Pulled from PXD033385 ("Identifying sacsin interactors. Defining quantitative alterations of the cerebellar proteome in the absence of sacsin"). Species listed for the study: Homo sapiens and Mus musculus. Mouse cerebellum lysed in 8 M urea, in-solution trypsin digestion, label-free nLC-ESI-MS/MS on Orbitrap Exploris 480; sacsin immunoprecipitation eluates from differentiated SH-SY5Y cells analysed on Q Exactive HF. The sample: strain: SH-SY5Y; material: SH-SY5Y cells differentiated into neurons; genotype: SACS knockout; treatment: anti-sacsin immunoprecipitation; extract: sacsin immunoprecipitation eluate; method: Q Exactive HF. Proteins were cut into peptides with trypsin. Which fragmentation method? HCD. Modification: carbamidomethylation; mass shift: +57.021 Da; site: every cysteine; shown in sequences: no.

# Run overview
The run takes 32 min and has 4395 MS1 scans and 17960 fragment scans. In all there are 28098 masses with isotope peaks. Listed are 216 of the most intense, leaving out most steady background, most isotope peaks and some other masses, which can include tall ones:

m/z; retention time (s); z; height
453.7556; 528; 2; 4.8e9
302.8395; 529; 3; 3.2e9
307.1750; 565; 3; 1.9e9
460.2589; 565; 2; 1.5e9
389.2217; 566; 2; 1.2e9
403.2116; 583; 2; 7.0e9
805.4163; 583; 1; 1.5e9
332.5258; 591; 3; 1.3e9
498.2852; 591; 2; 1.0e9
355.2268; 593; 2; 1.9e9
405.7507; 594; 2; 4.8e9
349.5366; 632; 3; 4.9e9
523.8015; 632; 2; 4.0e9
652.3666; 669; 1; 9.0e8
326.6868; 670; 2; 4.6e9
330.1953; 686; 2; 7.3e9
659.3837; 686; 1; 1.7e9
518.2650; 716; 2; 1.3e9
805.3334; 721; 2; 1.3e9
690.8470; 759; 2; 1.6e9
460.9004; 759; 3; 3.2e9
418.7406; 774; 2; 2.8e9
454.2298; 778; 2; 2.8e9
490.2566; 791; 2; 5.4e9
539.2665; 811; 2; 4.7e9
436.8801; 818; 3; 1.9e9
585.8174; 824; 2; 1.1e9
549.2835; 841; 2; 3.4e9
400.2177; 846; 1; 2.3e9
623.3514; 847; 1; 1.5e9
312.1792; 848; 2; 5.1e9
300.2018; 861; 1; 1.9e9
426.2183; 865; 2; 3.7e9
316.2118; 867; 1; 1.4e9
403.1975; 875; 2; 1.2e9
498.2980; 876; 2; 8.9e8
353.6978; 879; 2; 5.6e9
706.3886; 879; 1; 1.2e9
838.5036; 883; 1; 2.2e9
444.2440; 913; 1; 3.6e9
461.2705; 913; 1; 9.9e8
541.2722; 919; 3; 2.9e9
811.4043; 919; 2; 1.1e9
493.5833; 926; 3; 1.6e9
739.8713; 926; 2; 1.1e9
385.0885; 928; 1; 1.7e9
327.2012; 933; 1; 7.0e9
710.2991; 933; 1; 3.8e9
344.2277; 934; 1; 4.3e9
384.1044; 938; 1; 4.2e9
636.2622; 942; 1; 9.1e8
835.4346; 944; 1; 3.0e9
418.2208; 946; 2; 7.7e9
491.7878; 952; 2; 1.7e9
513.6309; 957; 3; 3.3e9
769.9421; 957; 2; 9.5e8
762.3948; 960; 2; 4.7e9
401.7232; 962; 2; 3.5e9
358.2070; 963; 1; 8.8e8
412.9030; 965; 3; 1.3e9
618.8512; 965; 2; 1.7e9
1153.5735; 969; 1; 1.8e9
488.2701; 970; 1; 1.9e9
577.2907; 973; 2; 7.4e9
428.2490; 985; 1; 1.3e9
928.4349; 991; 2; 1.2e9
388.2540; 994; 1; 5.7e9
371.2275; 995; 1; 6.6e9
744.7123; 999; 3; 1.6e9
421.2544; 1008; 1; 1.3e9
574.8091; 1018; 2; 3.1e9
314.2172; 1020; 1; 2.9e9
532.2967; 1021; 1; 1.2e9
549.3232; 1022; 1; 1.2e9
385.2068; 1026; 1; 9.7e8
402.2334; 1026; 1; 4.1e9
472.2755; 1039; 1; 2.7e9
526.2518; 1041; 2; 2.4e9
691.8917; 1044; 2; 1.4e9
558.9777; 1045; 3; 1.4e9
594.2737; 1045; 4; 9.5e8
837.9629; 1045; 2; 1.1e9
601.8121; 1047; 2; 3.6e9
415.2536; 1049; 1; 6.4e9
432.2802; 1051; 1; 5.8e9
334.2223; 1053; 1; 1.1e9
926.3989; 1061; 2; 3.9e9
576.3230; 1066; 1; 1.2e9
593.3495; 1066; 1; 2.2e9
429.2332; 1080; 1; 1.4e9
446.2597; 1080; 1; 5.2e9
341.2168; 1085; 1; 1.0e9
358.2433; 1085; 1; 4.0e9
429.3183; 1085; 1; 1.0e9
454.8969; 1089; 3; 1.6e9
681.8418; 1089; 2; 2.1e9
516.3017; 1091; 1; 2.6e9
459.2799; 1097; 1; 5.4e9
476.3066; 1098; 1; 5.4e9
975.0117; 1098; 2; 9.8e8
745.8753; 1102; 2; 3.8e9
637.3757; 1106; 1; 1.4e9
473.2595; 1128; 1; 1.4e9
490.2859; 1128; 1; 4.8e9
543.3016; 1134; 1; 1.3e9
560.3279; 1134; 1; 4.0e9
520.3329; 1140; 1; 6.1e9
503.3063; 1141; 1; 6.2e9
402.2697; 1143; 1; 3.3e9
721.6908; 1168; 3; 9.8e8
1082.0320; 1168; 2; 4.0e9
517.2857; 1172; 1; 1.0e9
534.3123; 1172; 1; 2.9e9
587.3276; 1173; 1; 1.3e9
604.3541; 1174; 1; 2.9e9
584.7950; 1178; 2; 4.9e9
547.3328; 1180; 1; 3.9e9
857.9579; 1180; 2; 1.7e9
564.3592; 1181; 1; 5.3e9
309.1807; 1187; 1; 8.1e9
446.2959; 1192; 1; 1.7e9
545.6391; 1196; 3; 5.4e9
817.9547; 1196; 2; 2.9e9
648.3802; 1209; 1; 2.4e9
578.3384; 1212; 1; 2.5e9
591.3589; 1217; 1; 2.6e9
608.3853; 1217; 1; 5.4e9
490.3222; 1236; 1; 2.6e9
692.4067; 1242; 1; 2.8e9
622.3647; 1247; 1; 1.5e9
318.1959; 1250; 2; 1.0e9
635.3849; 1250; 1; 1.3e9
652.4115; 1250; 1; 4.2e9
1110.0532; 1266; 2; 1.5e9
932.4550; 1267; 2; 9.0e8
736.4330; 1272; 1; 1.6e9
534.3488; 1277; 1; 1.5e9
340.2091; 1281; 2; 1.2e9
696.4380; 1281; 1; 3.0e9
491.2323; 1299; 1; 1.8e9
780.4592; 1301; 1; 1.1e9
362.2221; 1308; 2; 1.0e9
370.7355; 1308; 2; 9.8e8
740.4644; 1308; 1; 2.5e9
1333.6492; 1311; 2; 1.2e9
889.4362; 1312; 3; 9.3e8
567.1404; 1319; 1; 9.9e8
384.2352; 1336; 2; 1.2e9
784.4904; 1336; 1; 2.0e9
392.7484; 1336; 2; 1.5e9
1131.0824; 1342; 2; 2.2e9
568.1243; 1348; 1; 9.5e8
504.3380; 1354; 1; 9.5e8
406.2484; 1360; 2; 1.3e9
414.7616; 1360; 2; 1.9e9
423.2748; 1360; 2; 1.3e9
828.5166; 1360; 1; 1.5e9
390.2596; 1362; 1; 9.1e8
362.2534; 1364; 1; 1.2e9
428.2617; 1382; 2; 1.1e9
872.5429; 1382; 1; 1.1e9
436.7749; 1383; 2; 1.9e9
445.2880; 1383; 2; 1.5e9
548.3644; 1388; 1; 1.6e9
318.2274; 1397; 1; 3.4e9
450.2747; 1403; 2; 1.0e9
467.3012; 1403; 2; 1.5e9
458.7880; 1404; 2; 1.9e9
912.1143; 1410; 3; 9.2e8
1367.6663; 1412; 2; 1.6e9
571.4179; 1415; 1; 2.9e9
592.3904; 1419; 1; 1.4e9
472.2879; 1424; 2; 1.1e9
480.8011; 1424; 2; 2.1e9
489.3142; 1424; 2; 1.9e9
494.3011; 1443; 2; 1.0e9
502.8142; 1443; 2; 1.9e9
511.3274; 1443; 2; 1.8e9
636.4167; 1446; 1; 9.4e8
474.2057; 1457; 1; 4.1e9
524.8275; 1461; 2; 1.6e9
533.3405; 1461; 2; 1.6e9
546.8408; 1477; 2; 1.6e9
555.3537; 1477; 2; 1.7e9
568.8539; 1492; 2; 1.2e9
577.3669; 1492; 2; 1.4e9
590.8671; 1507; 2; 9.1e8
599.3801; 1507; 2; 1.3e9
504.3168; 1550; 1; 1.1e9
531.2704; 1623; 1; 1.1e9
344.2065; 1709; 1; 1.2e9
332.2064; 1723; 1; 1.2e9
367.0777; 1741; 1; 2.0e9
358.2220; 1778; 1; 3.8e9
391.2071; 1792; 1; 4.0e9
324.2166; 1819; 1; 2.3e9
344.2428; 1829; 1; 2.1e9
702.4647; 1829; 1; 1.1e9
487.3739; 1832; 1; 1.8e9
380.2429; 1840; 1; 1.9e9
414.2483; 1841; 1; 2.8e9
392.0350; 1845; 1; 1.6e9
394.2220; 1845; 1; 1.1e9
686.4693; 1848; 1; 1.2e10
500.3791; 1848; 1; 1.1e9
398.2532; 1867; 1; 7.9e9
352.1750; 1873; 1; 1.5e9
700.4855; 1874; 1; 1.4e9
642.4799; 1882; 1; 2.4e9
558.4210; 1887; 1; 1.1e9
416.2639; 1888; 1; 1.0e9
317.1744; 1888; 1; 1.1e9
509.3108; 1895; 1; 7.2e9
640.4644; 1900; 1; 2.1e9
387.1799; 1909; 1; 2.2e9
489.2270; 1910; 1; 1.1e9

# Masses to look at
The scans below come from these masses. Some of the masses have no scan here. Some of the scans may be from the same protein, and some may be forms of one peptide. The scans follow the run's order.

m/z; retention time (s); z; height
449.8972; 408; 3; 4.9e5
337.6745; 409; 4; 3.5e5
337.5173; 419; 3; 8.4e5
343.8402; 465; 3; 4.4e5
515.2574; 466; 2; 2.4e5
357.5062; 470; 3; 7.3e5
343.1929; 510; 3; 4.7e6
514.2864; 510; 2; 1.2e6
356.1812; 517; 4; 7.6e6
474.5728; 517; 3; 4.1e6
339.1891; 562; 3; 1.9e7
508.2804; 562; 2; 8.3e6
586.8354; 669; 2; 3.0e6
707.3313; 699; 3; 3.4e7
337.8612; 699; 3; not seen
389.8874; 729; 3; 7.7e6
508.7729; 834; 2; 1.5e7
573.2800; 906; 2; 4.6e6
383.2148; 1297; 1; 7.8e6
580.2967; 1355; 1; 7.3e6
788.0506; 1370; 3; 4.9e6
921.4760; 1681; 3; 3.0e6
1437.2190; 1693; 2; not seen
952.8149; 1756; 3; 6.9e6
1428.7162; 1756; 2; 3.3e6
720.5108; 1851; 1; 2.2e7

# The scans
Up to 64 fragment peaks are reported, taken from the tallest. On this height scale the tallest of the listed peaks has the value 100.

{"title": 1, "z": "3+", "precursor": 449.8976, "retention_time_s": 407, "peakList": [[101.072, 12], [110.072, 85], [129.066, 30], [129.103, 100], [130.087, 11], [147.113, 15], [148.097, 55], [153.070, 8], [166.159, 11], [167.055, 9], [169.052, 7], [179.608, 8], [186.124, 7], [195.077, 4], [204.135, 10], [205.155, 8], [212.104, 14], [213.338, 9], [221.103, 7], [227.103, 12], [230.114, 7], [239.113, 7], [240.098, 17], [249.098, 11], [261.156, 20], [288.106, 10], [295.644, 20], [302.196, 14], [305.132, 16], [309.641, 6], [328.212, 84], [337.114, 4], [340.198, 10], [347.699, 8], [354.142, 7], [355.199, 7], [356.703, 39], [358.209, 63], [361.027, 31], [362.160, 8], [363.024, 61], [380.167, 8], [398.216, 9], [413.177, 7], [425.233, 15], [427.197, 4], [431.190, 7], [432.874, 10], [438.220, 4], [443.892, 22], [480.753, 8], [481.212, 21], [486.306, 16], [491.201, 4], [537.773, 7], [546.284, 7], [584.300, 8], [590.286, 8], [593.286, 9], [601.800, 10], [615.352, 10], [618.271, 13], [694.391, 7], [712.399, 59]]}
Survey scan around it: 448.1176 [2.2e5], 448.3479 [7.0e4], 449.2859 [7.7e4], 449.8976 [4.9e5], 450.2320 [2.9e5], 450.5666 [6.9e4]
First choice: QQNQHPEKPGGK, 0.99
Protein: Pericentriolar material 1 protein (PCM1, Q15154)
Annotation:
- y1, 147.113
- y2, 204.135
- y3, 261.156
- y4, 358.209
- y4(2+), 179.608
- y5, 486.306
- y6, 615.352
- y7, 712.399
- y7(2+), 356.703
- y8(2+), 425.233
- y10(2+), 546.284
- y1-H2O, 129.103
- y1-NH3, 130.087
- y2-H2O, 186.124
- y4-H2O, 340.198
- y7-H2O, 694.391
- y7-H2O(2+), 347.699
- y9-NH3(2+), 480.753
- y10-NH3(2+), 537.773
- y11-NH3(2+), 601.800
- b2-H2O, 239.113
- b2-NH3, 240.098
- b3-NH3, 354.142
- b4-H2O, 481.212
- b5-H2O, 618.271
- b5-H2O(2+), 309.641
- a1, 101.072
- p-H2O(3+), 443.892
- internal PGG, 212.104
- internal PE, 227.103
- internal PEK, 355.199
- internal NQH, 380.167
- imm. H, 110.072

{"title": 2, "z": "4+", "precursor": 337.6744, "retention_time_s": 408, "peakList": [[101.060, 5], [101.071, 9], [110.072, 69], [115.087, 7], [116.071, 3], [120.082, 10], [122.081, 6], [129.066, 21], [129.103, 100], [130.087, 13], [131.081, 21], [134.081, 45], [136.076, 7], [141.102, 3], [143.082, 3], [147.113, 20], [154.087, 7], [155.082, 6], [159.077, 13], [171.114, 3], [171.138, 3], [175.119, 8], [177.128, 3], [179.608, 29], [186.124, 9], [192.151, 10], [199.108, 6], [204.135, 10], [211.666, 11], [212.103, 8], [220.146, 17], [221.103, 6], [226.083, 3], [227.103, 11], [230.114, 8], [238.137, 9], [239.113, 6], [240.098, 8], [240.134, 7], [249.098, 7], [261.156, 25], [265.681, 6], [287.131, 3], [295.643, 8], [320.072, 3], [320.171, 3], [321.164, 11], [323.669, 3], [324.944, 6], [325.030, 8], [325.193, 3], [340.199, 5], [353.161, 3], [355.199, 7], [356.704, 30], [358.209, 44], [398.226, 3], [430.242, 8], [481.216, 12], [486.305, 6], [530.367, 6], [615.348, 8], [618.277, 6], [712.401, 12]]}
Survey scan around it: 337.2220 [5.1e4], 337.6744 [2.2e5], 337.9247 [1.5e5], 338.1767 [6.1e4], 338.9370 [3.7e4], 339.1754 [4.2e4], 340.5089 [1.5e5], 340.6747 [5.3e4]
Same neutral mass as scan 1, at another charge and at about the same time. Shared peaks include that scan's y2, y3, y4, y4(2+), y5, y6, y7 and y7(2+).
First choice: QQNQHPEKPGGK, 0.99
Protein: Pericentriolar material 1 protein (PCM1, Q15154)
Annotation:
- y1, 147.113
- y2, 204.135
- y3, 261.156
- y3(2+), 131.081
- y4, 358.209
- y4(2+), 179.608
- y5, 486.305
- y6, 615.348
- y7, 712.401
- y7(2+), 356.704
- y7(3+), 238.137
- y1-H2O, 129.103
- y1-NH3, 130.087
- y2-H2O, 186.124
- y4-H2O, 340.199
- b2-H2O, 239.113
- b2-NH3, 240.098
- b3-H2O, 353.161
- b4-H2O, 481.216
- b5-H2O, 618.277
- a1, 101.071
- internal PG, 155.082
- internal PE-CO, 199.108
- internal PGG, 212.103
- internal PE, 227.103
- internal PEK, 355.199
- imm. H, 110.072

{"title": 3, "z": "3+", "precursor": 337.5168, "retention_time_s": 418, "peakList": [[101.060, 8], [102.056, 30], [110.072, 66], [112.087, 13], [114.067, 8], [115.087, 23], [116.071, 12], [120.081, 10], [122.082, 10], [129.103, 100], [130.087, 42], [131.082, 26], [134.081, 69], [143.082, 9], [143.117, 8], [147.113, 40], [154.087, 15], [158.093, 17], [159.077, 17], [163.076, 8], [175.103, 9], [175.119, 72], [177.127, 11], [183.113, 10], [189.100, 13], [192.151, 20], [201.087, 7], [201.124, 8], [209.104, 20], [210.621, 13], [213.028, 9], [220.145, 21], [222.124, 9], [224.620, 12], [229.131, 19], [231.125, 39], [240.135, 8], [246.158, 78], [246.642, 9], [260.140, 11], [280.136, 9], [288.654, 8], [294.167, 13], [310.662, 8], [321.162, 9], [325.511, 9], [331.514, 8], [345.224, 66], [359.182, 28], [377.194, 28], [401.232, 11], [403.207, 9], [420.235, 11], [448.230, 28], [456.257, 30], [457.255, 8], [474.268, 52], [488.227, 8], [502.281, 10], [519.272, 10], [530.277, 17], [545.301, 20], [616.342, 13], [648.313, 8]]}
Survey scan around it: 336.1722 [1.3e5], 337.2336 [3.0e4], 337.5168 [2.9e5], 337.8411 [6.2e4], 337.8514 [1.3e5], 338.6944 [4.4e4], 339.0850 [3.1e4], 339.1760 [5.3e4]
First choice: EKHAAEVAR, 0.99
Protein: Nestin (NES, P48681)
Annotation:
- y1, 175.119
- y2, 246.158
- y3, 345.224
- y4, 474.268
- y5, 545.301
- y6, 616.342
- y1-NH3, 158.093
- y2-NH3, 229.131
- y4-H2O, 456.257
- b2-H2O, 240.135
- b3-H2O, 377.194
- b3-H2O(2+), 189.100
- b4-H2O, 448.230
- b4-H2O(2+), 224.620
- b5-H2O, 519.272
- b5-H2O(2+), 260.140
- b6-H2O, 648.313
- a1, 102.056
- p-H2O(3+), 331.514
- internal AA-CO, 115.087
- internal AA, 143.082
- internal AE, 201.087
- internal HA, 209.104
- imm. H, 110.072
- imm. R-NH3, 112.087

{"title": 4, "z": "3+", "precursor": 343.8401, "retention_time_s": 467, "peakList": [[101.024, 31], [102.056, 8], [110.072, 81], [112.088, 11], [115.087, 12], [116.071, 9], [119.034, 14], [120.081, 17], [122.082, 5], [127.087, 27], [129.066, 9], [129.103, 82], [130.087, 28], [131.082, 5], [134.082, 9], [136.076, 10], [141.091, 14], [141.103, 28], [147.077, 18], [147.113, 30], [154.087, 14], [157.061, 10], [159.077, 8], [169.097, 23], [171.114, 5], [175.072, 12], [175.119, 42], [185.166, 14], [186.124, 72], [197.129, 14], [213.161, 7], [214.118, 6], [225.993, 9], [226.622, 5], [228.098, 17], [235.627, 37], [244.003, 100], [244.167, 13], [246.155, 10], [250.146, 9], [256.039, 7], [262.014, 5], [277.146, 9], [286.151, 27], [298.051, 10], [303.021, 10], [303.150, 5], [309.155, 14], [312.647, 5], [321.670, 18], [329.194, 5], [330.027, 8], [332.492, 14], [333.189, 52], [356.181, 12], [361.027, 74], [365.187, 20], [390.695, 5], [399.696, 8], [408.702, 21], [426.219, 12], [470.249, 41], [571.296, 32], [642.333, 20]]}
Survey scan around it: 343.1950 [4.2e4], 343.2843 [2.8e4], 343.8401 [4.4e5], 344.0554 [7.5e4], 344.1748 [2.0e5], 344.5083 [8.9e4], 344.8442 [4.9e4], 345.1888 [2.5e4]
First choice: NVSSATHSAR, 0.99
Protein: Centrosomal protein of 131 kDa (CEP131, Q9UPN4)
Annotation:
- y1, 175.119
- y2, 246.155
- y3, 333.189
- y4, 470.249
- y4(2+), 235.627
- y5, 571.296
- y5(2+), 286.151
- y6, 642.333
- y6(2+), 321.670
- y7(2+), 365.187
- y8(2+), 408.702
- b2, 214.118
- y4-H2O(2+), 226.622
- y5-H2O(2+), 277.146
- y7-H2O(2+), 356.181
- y8-H2O(2+), 399.696
- a2, 186.124
- imm. H, 110.072
- imm. R-NH3, 112.088

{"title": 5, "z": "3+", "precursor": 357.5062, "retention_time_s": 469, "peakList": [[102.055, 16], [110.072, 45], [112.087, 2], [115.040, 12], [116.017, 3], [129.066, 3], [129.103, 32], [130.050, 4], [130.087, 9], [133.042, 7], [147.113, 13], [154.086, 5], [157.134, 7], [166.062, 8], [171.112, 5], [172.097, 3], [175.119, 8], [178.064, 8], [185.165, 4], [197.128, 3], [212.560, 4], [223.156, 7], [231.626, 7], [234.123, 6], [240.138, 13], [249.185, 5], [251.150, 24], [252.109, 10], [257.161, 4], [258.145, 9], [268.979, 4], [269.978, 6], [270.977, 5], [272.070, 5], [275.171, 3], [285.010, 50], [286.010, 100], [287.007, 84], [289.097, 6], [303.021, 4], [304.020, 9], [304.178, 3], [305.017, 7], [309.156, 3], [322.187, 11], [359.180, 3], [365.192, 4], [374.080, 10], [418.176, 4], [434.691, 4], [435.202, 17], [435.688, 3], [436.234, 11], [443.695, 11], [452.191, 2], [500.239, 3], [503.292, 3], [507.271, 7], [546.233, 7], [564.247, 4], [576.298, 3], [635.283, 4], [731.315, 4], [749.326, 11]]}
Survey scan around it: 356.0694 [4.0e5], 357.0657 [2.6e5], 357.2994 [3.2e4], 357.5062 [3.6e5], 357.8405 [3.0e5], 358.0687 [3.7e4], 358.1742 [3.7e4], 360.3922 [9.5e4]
First choice: ALHNAECQK, 0.99
Protein: Pleiotrophin (PTN, P21246)
Annotation:
- y1, 147.113
- y2, 275.171
- y3, 435.202
- y4, 564.247
- y5, 635.283
- y6, 749.326
- y7(2+), 443.695
- y8(2+), 500.239
- b3, 322.187
- b4, 436.234
- b5, 507.271
- y1-H2O, 129.103
- y1-NH3, 130.087
- y2-H2O, 257.161
- y2-NH3, 258.145
- y3-NH3, 418.176
- y4-H2O, 546.233
- y6-H2O, 731.315
- y7-H2O(2+), 434.691
- b3-H2O, 304.178
- a2, 157.134
- internal LHN, 365.192
- internal HNAE, 452.191
- imm. E, 102.055
- imm. H, 110.072
- imm. C(cam), 133.042

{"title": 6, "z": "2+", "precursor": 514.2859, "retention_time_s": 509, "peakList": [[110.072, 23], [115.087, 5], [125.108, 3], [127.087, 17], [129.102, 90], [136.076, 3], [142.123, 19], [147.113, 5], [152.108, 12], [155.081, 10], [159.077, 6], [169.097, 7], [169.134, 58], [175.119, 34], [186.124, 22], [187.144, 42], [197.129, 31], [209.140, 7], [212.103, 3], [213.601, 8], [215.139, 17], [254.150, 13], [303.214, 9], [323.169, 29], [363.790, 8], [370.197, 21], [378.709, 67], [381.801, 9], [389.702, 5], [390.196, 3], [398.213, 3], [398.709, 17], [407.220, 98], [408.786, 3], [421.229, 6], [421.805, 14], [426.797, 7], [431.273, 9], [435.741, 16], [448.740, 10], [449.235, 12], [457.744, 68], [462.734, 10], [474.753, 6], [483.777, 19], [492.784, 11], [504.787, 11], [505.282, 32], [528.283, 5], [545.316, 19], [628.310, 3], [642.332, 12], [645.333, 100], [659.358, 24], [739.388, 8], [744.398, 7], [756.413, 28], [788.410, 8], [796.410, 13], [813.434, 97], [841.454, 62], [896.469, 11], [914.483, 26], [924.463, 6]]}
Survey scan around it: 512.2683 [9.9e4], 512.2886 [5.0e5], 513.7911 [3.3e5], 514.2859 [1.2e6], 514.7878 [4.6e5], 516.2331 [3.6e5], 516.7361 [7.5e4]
First choice: LTGPNNQKR, 0.99
Protein: Secretogranin-2 (SCG2, P13521)
Annotation:
- y1, 175.119
- y2, 303.214
- y3, 431.273
- y4, 545.316
- y5, 659.358
- y6, 756.413
- y6(2+), 378.709
- y7, 813.434
- y7(2+), 407.220
- y8, 914.483
- y8(2+), 457.744
- b2, 215.139
- y5-NH3, 642.332
- y6-NH3, 739.388
- y6-NH3(2+), 370.197
- y7-NH3, 796.410
- y7-NH3(2+), 398.709
- y8-H2O, 896.469
- y8-H2O(2+), 448.740
- y8-NH3(2+), 449.235
- b2-H2O, 197.129
- b3-H2O, 254.150
- a2, 187.144
- p-H2O(2+), 505.282
- internal GP-CO, 127.087
- internal GP, 155.081
- internal TG, 159.077
- internal PN, 212.103

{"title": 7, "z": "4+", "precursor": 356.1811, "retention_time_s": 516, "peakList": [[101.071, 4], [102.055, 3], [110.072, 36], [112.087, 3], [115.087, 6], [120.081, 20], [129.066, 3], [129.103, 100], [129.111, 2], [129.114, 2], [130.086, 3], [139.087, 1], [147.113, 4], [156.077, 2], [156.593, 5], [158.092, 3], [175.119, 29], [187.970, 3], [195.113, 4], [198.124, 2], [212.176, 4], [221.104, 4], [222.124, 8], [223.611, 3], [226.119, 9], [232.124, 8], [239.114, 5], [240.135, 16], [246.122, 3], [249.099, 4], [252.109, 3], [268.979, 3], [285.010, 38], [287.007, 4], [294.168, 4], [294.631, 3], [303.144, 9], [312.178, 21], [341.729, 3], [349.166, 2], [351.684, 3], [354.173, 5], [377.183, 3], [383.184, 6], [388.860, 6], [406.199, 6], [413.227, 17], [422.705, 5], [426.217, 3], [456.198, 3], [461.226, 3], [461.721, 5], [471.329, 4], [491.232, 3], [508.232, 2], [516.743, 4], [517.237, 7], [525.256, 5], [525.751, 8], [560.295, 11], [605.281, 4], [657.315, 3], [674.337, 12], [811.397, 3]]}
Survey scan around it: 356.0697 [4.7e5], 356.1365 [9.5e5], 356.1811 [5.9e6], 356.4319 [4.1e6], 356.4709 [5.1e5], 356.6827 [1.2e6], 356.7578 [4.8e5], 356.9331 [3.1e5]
First choice: EKPQQHNFTHR, 0.99
Protein: Transducin beta-like protein 2 (TBL2, Q9Y4P3)
Annotation:
- y1, 175.119
- y2, 312.178
- y2(2+), 156.593
- y3, 413.227
- y4, 560.295
- y5, 674.337
- y6, 811.397
- y6(2+), 406.199
- y9(3+), 388.860
- y1-NH3, 158.092
- y2-H2O, 294.168
- y5-NH3, 657.315
- y7-H2O(2+), 461.226
- y7-NH3(2+), 461.721
- y8-H2O(2+), 525.256
- y8-NH3(2+), 525.751
- b2-H2O, 240.135
- b7-H2O(2+), 422.705
- a1, 102.055
- internal PQ-CO, 198.124
- internal TH-H2O, 221.104
- internal PQ, 226.119
- internal TH, 239.114
- internal HN, 252.109
- internal PQQHN, 605.281
- imm. Q, 101.071
- imm. H, 110.072
- imm. R-NH3, 112.087
- imm. F, 120.081
- imm. R, 129.114

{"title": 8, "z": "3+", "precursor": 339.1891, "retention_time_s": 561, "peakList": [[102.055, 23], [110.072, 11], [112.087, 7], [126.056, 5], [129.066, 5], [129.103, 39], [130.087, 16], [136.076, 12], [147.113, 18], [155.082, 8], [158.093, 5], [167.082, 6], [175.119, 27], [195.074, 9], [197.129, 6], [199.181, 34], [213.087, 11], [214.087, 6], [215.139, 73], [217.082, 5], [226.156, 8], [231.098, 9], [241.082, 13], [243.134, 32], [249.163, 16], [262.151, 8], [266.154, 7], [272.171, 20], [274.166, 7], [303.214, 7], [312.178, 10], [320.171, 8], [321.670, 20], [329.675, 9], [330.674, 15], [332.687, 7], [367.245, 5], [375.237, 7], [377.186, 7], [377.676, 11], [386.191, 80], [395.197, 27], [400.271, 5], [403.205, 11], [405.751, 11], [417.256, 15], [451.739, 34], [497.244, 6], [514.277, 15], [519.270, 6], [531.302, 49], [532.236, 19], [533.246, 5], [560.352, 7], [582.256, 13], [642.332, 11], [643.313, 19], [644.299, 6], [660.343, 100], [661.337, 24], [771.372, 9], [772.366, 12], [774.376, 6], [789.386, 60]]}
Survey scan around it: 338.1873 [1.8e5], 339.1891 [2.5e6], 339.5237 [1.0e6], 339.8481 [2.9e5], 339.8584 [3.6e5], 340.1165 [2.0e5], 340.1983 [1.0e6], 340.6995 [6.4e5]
First choice: ILEENNRK, 0.99
Protein: Arginine and glutamate-rich protein 1 (ARGLU1, Q9NWB6)
Annotation:
- y1, 147.113
- y2, 303.214
- y3, 417.256
- y4, 531.302
- y4(2+), 266.154
- y5, 660.343
- y5(2+), 330.674
- y6, 789.386
- y6(2+), 395.197
- y7(2+), 451.739
- y1-H2O, 129.103
- y1-NH3, 130.087
- y4-NH3, 514.277
- y5-H2O, 642.332
- y5-NH3, 643.313
- y5-H2O(2+), 321.670
- y6-H2O, 771.372
- y6-NH3, 772.366
- y6-H2O(2+), 386.191
- a2, 199.181
- internal LE-CO, 215.139
- internal LE, 243.134
- imm. E, 102.055
- imm. R-NH3, 112.087

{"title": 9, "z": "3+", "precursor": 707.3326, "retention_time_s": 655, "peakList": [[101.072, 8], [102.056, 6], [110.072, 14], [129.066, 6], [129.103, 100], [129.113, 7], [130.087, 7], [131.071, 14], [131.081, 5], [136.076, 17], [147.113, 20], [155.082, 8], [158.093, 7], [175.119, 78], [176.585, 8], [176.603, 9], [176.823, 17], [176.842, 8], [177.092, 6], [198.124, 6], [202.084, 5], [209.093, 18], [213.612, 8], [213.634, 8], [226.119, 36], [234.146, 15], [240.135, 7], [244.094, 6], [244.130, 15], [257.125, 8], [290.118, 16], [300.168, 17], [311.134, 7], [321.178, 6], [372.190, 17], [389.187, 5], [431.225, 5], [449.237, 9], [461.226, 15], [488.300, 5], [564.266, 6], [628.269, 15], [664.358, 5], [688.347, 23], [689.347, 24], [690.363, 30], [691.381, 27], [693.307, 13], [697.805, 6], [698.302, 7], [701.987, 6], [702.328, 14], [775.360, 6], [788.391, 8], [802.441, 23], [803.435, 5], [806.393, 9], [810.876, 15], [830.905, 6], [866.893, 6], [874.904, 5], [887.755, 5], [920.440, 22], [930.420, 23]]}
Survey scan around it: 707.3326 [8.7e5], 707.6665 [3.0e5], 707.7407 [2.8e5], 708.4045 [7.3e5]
First choice: DKQQAEENEKNLEDQSSK, 0.99
Protein: Raftlin (RFTN1, Q14699)
Annotation:
- y1, 147.113
- y2, 234.146
- y3, 321.178
- y4, 449.237
- y5, 564.266
- y6, 693.307
- y7, 806.393
- y8, 920.440
- y13(2+), 775.360
- y14(2+), 810.876
- y15(2+), 874.904
- b2, 244.130
- b3, 372.190
- y1-H2O, 129.103
- y1-NH3, 130.087
- y4-H2O, 431.225
- y12-NH3(2+), 702.328
- y16-NH3(2+), 930.420
- b2-H2O, 226.119
- imm. Q, 101.072
- imm. E, 102.056

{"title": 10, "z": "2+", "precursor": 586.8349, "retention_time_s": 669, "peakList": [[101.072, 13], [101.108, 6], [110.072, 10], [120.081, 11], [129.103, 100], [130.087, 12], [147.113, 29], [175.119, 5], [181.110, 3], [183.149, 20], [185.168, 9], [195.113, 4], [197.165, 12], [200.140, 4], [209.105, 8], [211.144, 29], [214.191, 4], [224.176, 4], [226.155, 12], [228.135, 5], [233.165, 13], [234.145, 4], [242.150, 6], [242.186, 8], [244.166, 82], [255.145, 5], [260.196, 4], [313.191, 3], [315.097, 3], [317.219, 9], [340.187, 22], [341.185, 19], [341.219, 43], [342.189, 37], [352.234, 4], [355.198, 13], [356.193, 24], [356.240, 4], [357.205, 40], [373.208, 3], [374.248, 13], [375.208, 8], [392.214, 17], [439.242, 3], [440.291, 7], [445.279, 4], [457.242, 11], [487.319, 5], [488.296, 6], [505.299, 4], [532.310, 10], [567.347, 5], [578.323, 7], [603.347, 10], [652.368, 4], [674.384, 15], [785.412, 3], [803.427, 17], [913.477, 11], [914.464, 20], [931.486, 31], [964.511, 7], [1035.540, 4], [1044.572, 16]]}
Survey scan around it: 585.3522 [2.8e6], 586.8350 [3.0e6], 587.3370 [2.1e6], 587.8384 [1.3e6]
First choice: KIQEAASQGLK, 0.99
Protein: Raftlin (RFTN1, Q14699)
Annotation:
- y1, 147.113
- y2, 260.196
- y3, 317.219
- y4, 445.279
- y5, 532.310
- y6, 603.347
- y7, 674.384
- y8, 803.427
- y9, 931.486
- y10, 1044.572
- b2, 242.186
- b9, 913.477
- b9(2+), 457.242
- y1-H2O, 129.103
- y1-NH3, 130.087
- y8-H2O, 785.412
- y9-NH3, 914.464
- b2-H2O, 224.176
- b3-H2O, 352.234
- a1, 101.108
- a2, 214.191
- p-NH3(2+), 578.323
- imm. Q, 101.072

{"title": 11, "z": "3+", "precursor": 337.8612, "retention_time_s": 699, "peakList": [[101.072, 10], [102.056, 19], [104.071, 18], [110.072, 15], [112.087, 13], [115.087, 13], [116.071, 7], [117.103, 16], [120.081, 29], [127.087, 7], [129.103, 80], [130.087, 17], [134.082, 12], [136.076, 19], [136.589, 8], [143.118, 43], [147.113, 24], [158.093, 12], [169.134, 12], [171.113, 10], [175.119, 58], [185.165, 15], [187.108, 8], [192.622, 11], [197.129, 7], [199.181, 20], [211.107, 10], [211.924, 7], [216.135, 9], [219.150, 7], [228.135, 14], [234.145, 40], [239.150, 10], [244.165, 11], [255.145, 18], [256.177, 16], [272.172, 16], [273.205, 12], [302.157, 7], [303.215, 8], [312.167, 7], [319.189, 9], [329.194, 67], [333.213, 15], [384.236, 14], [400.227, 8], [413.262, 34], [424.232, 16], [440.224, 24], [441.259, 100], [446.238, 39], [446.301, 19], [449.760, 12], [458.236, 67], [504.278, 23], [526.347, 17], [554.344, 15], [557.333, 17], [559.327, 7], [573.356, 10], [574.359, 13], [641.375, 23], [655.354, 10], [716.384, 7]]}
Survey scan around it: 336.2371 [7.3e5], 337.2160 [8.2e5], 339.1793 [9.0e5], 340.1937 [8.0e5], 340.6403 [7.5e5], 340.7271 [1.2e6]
First choice: RVQGLEGPR, 0.99
Protein: Nestin (NES, P48681)
Annotation:
- y1, 175.119
- y2, 272.172
- y2(2+), 136.589
- y3, 329.194
- y4, 458.236
- b2, 256.177
- b3, 384.236
- b3(2+), 192.622
- b4, 441.259
- b5, 554.344
- y1-NH3, 158.093
- y2-NH3, 255.145
- y3-NH3, 312.167
- y4-H2O, 440.224
- b2-NH3, 239.150
- b4-NH3, 424.232
- a4, 413.262
- a5, 526.347
- imm. Q, 101.072
- imm. E, 102.056
- imm. R-NH3, 112.087

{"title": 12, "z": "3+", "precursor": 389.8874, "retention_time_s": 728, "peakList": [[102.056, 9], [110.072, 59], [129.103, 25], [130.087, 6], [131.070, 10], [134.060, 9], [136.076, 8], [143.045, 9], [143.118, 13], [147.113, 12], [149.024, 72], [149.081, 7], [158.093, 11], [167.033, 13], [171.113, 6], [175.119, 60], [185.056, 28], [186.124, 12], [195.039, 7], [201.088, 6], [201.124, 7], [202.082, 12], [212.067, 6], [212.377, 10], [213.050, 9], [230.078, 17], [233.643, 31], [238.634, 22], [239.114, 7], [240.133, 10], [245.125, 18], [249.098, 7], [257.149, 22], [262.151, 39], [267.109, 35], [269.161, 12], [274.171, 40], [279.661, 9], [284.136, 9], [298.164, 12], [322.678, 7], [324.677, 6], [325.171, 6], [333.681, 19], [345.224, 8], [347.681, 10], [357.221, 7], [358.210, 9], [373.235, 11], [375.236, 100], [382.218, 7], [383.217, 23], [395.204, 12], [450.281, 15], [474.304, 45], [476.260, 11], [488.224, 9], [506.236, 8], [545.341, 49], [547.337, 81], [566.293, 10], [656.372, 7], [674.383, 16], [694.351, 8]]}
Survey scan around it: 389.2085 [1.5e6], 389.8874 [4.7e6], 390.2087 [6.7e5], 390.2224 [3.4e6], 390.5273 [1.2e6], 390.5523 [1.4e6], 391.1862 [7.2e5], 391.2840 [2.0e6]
First choice: HEKVEAVLSR, 0.99
Protein: EMILIN-1 (EMILIN1, Q9Y6C2)
Annotation:
- y1, 175.119
- y2, 262.151
- y3, 375.236
- y4, 474.304
- y5, 545.341
- y6, 674.383
- b2, 267.109
- b2(2+), 134.060
- b3, 395.204
- b6, 694.351
- b6(2+), 347.681
- y1-NH3, 158.093
- y2-NH3, 245.125
- y3-H2O, 357.221
- y3-NH3, 358.210
- y6-H2O, 656.372
- b2-H2O, 249.098
- b4-H2O, 476.260
- b4-H2O(2+), 238.634
- a2, 239.114
- internal AV-CO, 143.118
- internal AV, 171.113
- internal EA, 201.088
- internal LS, 201.124
- imm. E, 102.056
- imm. H, 110.072

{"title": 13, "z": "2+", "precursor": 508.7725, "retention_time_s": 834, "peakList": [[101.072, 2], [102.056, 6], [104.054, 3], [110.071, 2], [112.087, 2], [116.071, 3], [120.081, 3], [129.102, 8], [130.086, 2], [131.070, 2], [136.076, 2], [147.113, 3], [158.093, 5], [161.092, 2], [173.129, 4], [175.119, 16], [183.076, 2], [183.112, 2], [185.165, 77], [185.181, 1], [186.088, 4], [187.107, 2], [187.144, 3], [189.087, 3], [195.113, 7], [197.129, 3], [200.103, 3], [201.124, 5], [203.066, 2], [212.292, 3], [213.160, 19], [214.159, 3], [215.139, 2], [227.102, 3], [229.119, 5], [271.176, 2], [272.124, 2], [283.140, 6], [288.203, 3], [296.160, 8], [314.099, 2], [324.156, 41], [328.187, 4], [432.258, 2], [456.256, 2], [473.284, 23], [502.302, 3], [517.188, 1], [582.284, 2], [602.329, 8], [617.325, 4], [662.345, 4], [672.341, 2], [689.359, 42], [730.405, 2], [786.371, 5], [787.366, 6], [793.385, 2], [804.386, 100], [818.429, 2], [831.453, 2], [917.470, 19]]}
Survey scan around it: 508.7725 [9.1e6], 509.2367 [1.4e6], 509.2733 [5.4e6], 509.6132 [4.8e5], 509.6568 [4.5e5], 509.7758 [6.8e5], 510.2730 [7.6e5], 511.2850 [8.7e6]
First choice: VLDSEGQLR, 0.99
Protein: EMILIN-1 (EMILIN1, Q9Y6C2)
Annotation:
- y1, 175.119
- y2, 288.203
- y4, 473.284
- y5, 602.329
- y6, 689.359
- y7, 804.386
- y8, 917.470
- b2, 213.160
- b3, 328.187
- y1-NH3, 158.093
- y2-NH3, 271.176
- y4-NH3, 456.256
- y7-H2O, 786.371
- y7-NH3, 787.366
- a2, 185.165
- internal GQ, 186.088
- internal LD-CO, 201.124
- internal DS, 203.066
- internal LD, 229.119
- imm. Q, 101.072
- imm. E, 102.056
- imm. R-NH3, 112.087

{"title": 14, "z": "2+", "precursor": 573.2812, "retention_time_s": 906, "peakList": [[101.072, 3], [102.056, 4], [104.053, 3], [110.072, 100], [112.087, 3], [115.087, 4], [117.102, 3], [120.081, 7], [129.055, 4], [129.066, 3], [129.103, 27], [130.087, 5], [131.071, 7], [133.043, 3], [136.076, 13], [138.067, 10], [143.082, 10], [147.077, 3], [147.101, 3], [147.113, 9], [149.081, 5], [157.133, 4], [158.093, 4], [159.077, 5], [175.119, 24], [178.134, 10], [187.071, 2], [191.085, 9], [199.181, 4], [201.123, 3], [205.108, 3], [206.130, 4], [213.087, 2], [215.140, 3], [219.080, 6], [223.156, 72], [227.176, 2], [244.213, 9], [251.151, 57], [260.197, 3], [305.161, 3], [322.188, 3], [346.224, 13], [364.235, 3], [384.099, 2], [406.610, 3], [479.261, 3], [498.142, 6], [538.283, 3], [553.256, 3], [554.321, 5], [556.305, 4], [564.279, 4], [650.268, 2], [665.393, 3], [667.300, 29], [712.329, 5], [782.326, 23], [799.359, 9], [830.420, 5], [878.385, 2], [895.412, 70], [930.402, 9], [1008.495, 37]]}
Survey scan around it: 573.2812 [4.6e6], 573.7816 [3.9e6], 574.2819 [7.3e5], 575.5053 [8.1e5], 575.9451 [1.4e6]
First choice: HLIDNCAFR, 0.99
Protein: Phosphorylase b kinase gamma catalytic chain, liver/testis isoform (PHKG2, P15735)
Annotation:
- y1, 175.119
- y2, 322.188
- y4, 553.256
- y5, 667.300
- y6, 782.326
- y7, 895.412
- y8, 1008.495
- b2, 251.151
- b3, 364.235
- b4, 479.261
- y1-NH3, 158.093
- y2-NH3, 305.161
- y5-NH3, 650.268
- y7-NH3, 878.385
- b3-H2O, 346.224
- a2, 223.156
- p-H2O(2+), 564.279
- internal LI-CO, 199.181
- internal LI, 227.176
- imm. H, 110.072
- imm. R-NH3, 112.087
- imm. F, 120.081
- imm. C(cam), 133.043

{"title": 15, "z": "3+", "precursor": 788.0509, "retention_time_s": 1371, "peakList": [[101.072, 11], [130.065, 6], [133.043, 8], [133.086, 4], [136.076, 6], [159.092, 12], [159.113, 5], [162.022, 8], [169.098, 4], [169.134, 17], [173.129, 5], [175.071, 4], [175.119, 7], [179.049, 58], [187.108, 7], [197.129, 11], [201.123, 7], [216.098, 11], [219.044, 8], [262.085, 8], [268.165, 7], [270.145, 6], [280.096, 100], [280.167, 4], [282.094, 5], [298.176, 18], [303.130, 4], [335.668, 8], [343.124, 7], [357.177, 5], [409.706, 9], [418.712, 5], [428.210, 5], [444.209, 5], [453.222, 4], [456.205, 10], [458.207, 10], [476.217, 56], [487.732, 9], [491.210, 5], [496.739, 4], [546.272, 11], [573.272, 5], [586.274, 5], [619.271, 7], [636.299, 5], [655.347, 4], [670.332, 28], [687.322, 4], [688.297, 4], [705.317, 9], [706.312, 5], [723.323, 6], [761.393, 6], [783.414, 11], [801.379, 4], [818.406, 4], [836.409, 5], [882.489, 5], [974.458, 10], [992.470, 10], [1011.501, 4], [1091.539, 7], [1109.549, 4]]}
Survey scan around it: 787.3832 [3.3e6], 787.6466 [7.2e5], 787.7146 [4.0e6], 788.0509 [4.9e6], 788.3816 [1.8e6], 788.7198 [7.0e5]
First choice: TSWTPPRYVLSMSEERHER picked at isotope +1, 0.50
Protein: Probable ATP-dependent RNA helicase DDX41 (DDX41, Q9UJV9), if the peptide is right
Annotation:
- y1, 175.119
- y6(2+), 428.210
- b4, 476.217
- b5, 573.272
- b6, 670.332
- b14(2+), 818.406
- b4-H2O, 458.207
- imm. Y, 136.076
- imm. W, 159.092

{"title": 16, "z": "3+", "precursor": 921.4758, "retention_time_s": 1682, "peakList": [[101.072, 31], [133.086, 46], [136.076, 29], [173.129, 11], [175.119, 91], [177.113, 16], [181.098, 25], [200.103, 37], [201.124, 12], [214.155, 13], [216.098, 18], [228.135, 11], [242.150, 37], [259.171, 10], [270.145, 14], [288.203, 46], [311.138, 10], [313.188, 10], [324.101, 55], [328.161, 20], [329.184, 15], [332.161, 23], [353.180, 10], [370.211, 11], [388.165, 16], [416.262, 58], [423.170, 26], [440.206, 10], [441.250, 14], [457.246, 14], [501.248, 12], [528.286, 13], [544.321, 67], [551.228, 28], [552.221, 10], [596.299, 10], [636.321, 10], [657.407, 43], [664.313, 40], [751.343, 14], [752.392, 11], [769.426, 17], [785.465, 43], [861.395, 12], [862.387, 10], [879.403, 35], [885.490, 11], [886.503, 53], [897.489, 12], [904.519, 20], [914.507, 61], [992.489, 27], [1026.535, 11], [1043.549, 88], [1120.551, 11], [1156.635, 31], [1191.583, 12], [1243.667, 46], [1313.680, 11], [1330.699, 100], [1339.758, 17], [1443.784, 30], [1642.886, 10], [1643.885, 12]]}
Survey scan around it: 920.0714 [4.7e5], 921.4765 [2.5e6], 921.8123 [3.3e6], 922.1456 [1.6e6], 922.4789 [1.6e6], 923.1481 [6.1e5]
First choice: YCVQLSQIQSQISALEEQLQQIR, 0.98
Protein: Keratin, type I cytoskeletal 10 (Krt10, P02535, Mus musculus) (or a close relative), a common contaminant
Annotation:
- y1, 175.119
- y2, 288.203
- y3, 416.262
- y4, 544.321
- y5, 657.407
- y6, 785.465
- y7, 914.507
- y8, 1043.549
- y9, 1156.635
- y14, 1642.886
- b2, 324.101
- b3, 423.170
- b4, 551.228
- b5, 664.313
- b6, 751.343
- b7, 879.403
- b8, 992.489
- b9, 1120.551
- y13-H2O(2+), 769.426
- b7-H2O, 861.395
- a5, 636.321
- internal LS-CO, 173.129
- internal LS, 201.124
- internal QL-CO, 214.155
- internal SQ, 216.098
- internal VQ, 228.135
- internal QL, 242.150
- internal QLS, 329.184
- internal QIQ, 370.211
- internal CVQ, 388.165
- internal CVQL, 501.248
- imm. Q, 101.072
- imm. Y, 136.076
- y14 isotope, 1643.885

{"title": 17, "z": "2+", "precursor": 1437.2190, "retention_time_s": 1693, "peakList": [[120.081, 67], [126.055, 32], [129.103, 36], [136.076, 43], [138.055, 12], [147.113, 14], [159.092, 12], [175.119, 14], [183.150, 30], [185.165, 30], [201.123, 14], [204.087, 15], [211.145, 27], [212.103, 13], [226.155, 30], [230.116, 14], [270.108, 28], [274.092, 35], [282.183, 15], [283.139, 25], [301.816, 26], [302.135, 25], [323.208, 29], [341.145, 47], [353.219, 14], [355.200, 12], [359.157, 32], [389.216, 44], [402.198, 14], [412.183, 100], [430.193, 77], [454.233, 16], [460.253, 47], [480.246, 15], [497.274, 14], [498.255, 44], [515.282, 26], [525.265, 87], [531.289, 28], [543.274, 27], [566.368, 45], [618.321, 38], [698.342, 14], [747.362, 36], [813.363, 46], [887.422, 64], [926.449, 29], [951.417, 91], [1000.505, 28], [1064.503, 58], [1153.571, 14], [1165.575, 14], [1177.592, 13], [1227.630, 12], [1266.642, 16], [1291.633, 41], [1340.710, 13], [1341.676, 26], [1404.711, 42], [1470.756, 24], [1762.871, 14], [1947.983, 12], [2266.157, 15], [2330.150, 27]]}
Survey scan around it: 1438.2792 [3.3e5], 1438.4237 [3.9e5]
First choice: AGTEALPDGLSVEDILNLLGM[+15.9949]ESAANQK picked at isotope +1, 0.99
Protein: Secretogranin-2 (SCG2, P13521)
Annotation:
- y1, 147.113
- y3, 389.216
- y4, 460.253
- y5, 531.289
- y6, 618.321
- y7, 747.362
- y9, 951.417
- y10, 1064.503
- y11, 1177.592
- y12, 1291.633
- y13, 1404.711
- y18, 1947.983
- y22, 2330.150
- y22(2+), 1165.575
- b3, 230.116
- b4, 359.157
- b5, 430.193
- b6, 543.274
- y1-H2O, 129.103
- y9-CH4SO, 887.422
- y10-CH4SO, 1000.505
- y12-CH4SO, 1227.630
- y13-CH4SO, 1340.710
- y22-CH4SO, 2266.157
- b3-H2O, 212.103
- b4-H2O, 341.145
- b5-H2O, 412.183
- b6-H2O, 525.265
- a5, 402.198
- a6, 515.282
- internal LP-CO, 183.150
- internal LS, 201.123
- internal LP, 211.145
- internal PDG, 270.108
- internal ALP, 282.183
- internal TEA, 302.135

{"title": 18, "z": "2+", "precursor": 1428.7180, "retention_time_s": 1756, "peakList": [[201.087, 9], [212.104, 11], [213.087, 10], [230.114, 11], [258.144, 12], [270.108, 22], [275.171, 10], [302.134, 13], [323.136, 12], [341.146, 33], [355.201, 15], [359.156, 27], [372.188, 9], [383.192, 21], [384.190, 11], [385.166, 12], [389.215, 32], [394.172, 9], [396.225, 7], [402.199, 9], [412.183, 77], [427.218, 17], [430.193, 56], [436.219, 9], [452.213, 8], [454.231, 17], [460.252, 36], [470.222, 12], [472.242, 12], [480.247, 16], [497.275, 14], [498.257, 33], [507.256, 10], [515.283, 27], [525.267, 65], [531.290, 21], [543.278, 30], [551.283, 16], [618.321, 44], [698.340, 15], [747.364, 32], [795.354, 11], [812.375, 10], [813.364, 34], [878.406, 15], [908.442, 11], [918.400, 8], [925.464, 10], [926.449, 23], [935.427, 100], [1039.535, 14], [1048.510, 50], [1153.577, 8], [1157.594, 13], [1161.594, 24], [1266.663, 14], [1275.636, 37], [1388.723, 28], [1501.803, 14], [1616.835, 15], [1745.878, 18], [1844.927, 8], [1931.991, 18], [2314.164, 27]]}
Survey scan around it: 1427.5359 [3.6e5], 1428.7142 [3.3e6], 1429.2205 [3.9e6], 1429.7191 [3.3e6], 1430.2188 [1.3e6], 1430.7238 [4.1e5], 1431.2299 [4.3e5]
First choice: AGTEALPDGLSVEDILNLLGMESAANQK, 0.99
Protein: Secretogranin-2 (SCG2, P13521)
Annotation:
- y2, 275.171
- y3, 389.215
- y4, 460.252
- y5, 531.290
- y6, 618.321
- y7, 747.364
- y8, 878.406
- y9, 935.427
- y10, 1048.510
- y11, 1161.594
- y12, 1275.636
- y13, 1388.723
- y14, 1501.803
- y15, 1616.835
- y16, 1745.878
- y18, 1931.991
- y22, 2314.164
- y22(2+), 1157.594
- b3, 230.114
- b4, 359.156
- b5, 430.193
- b6, 543.278
- b9, 812.375
- b10, 925.464
- y2-NH3, 258.144
- y3-NH3, 372.188
- y9-NH3, 918.400
- b3-H2O, 212.104
- b4-H2O, 341.146
- b5-H2O, 412.183
- b6-H2O, 525.267
- a5, 402.199
- a6, 515.283
- internal EA, 201.087
- internal PD, 213.087
- internal PDG, 270.108
- internal TEA, 302.134
- internal LPDG, 383.192
- internal PDGLS, 470.222

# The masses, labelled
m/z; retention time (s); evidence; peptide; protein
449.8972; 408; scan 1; QQNQHPEKPGGK; PCM1
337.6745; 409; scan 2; QQNQHPEKPGGK; PCM1
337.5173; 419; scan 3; EKHAAEVAR; NES
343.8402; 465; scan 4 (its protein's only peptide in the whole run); NVSSATHSAR; CEP131 (rests on one peptide)
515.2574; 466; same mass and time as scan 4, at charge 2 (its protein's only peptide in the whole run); NVSSATHSAR; CEP131 (rests on one peptide)
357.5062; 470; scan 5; ALHNAECQK; PTN
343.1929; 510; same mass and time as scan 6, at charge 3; LTGPNNQKR; SCG2
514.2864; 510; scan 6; LTGPNNQKR; SCG2
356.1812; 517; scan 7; EKPQQHNFTHR; TBL2
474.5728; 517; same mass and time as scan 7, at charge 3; EKPQQHNFTHR; TBL2
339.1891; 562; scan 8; ILEENNRK; ARGLU1
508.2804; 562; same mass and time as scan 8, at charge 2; ILEENNRK; ARGLU1
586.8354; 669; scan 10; KIQEAASQGLK; RFTN1
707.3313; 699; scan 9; DKQQAEENEKNLEDQSSK; RFTN1
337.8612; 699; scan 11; RVQGLEGPR; NES
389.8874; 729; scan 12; HEKVEAVLSR; EMILIN1
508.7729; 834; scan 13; VLDSEGQLR; EMILIN1
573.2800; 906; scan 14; HLIDNCAFR; PHKG2
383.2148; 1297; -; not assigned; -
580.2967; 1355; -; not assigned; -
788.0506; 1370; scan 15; TSWTPPRYVLSMSEERHER picked at isotope +1 (only a guess); DDX41, if the peptide is right
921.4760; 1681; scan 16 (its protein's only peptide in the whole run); YCVQLSQIQSQISALEEQLQQIR; Krt10 of Mus musculus (or a close relative), a contaminant (rests on one peptide)
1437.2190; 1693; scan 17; AGTEALPDGLSVEDILNLLGM[+15.9949]ESAANQK picked at isotope +1; SCG2
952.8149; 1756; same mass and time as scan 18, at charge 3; AGTEALPDGLSVEDILNLLGMESAANQK; SCG2
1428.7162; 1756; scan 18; AGTEALPDGLSVEDILNLLGMESAANQK; SCG2
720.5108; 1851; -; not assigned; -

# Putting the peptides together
- Scans 3 and 11: 2 peptides of Nestin (NES, P48681). These scans cover residues 73-81 and 1133-1141 of its 1621 residues.
- Scans 6, 17 and 18: 2 peptides of Secretogranin-2 (SCG2, P13521). These scans cover residues 208-216 and 422-449 of its 617 residues.
- Scans 9 and 10: 2 peptides of Raftlin (RFTN1, Q14699). These scans cover residues 147-157 and 470-487 of its 578 residues.
- Scans 12 and 13: 2 peptides of EMILIN-1 (EMILIN1, Q9Y6C2). These scans cover residues 504-512 and 926-935 of its 1016 residues.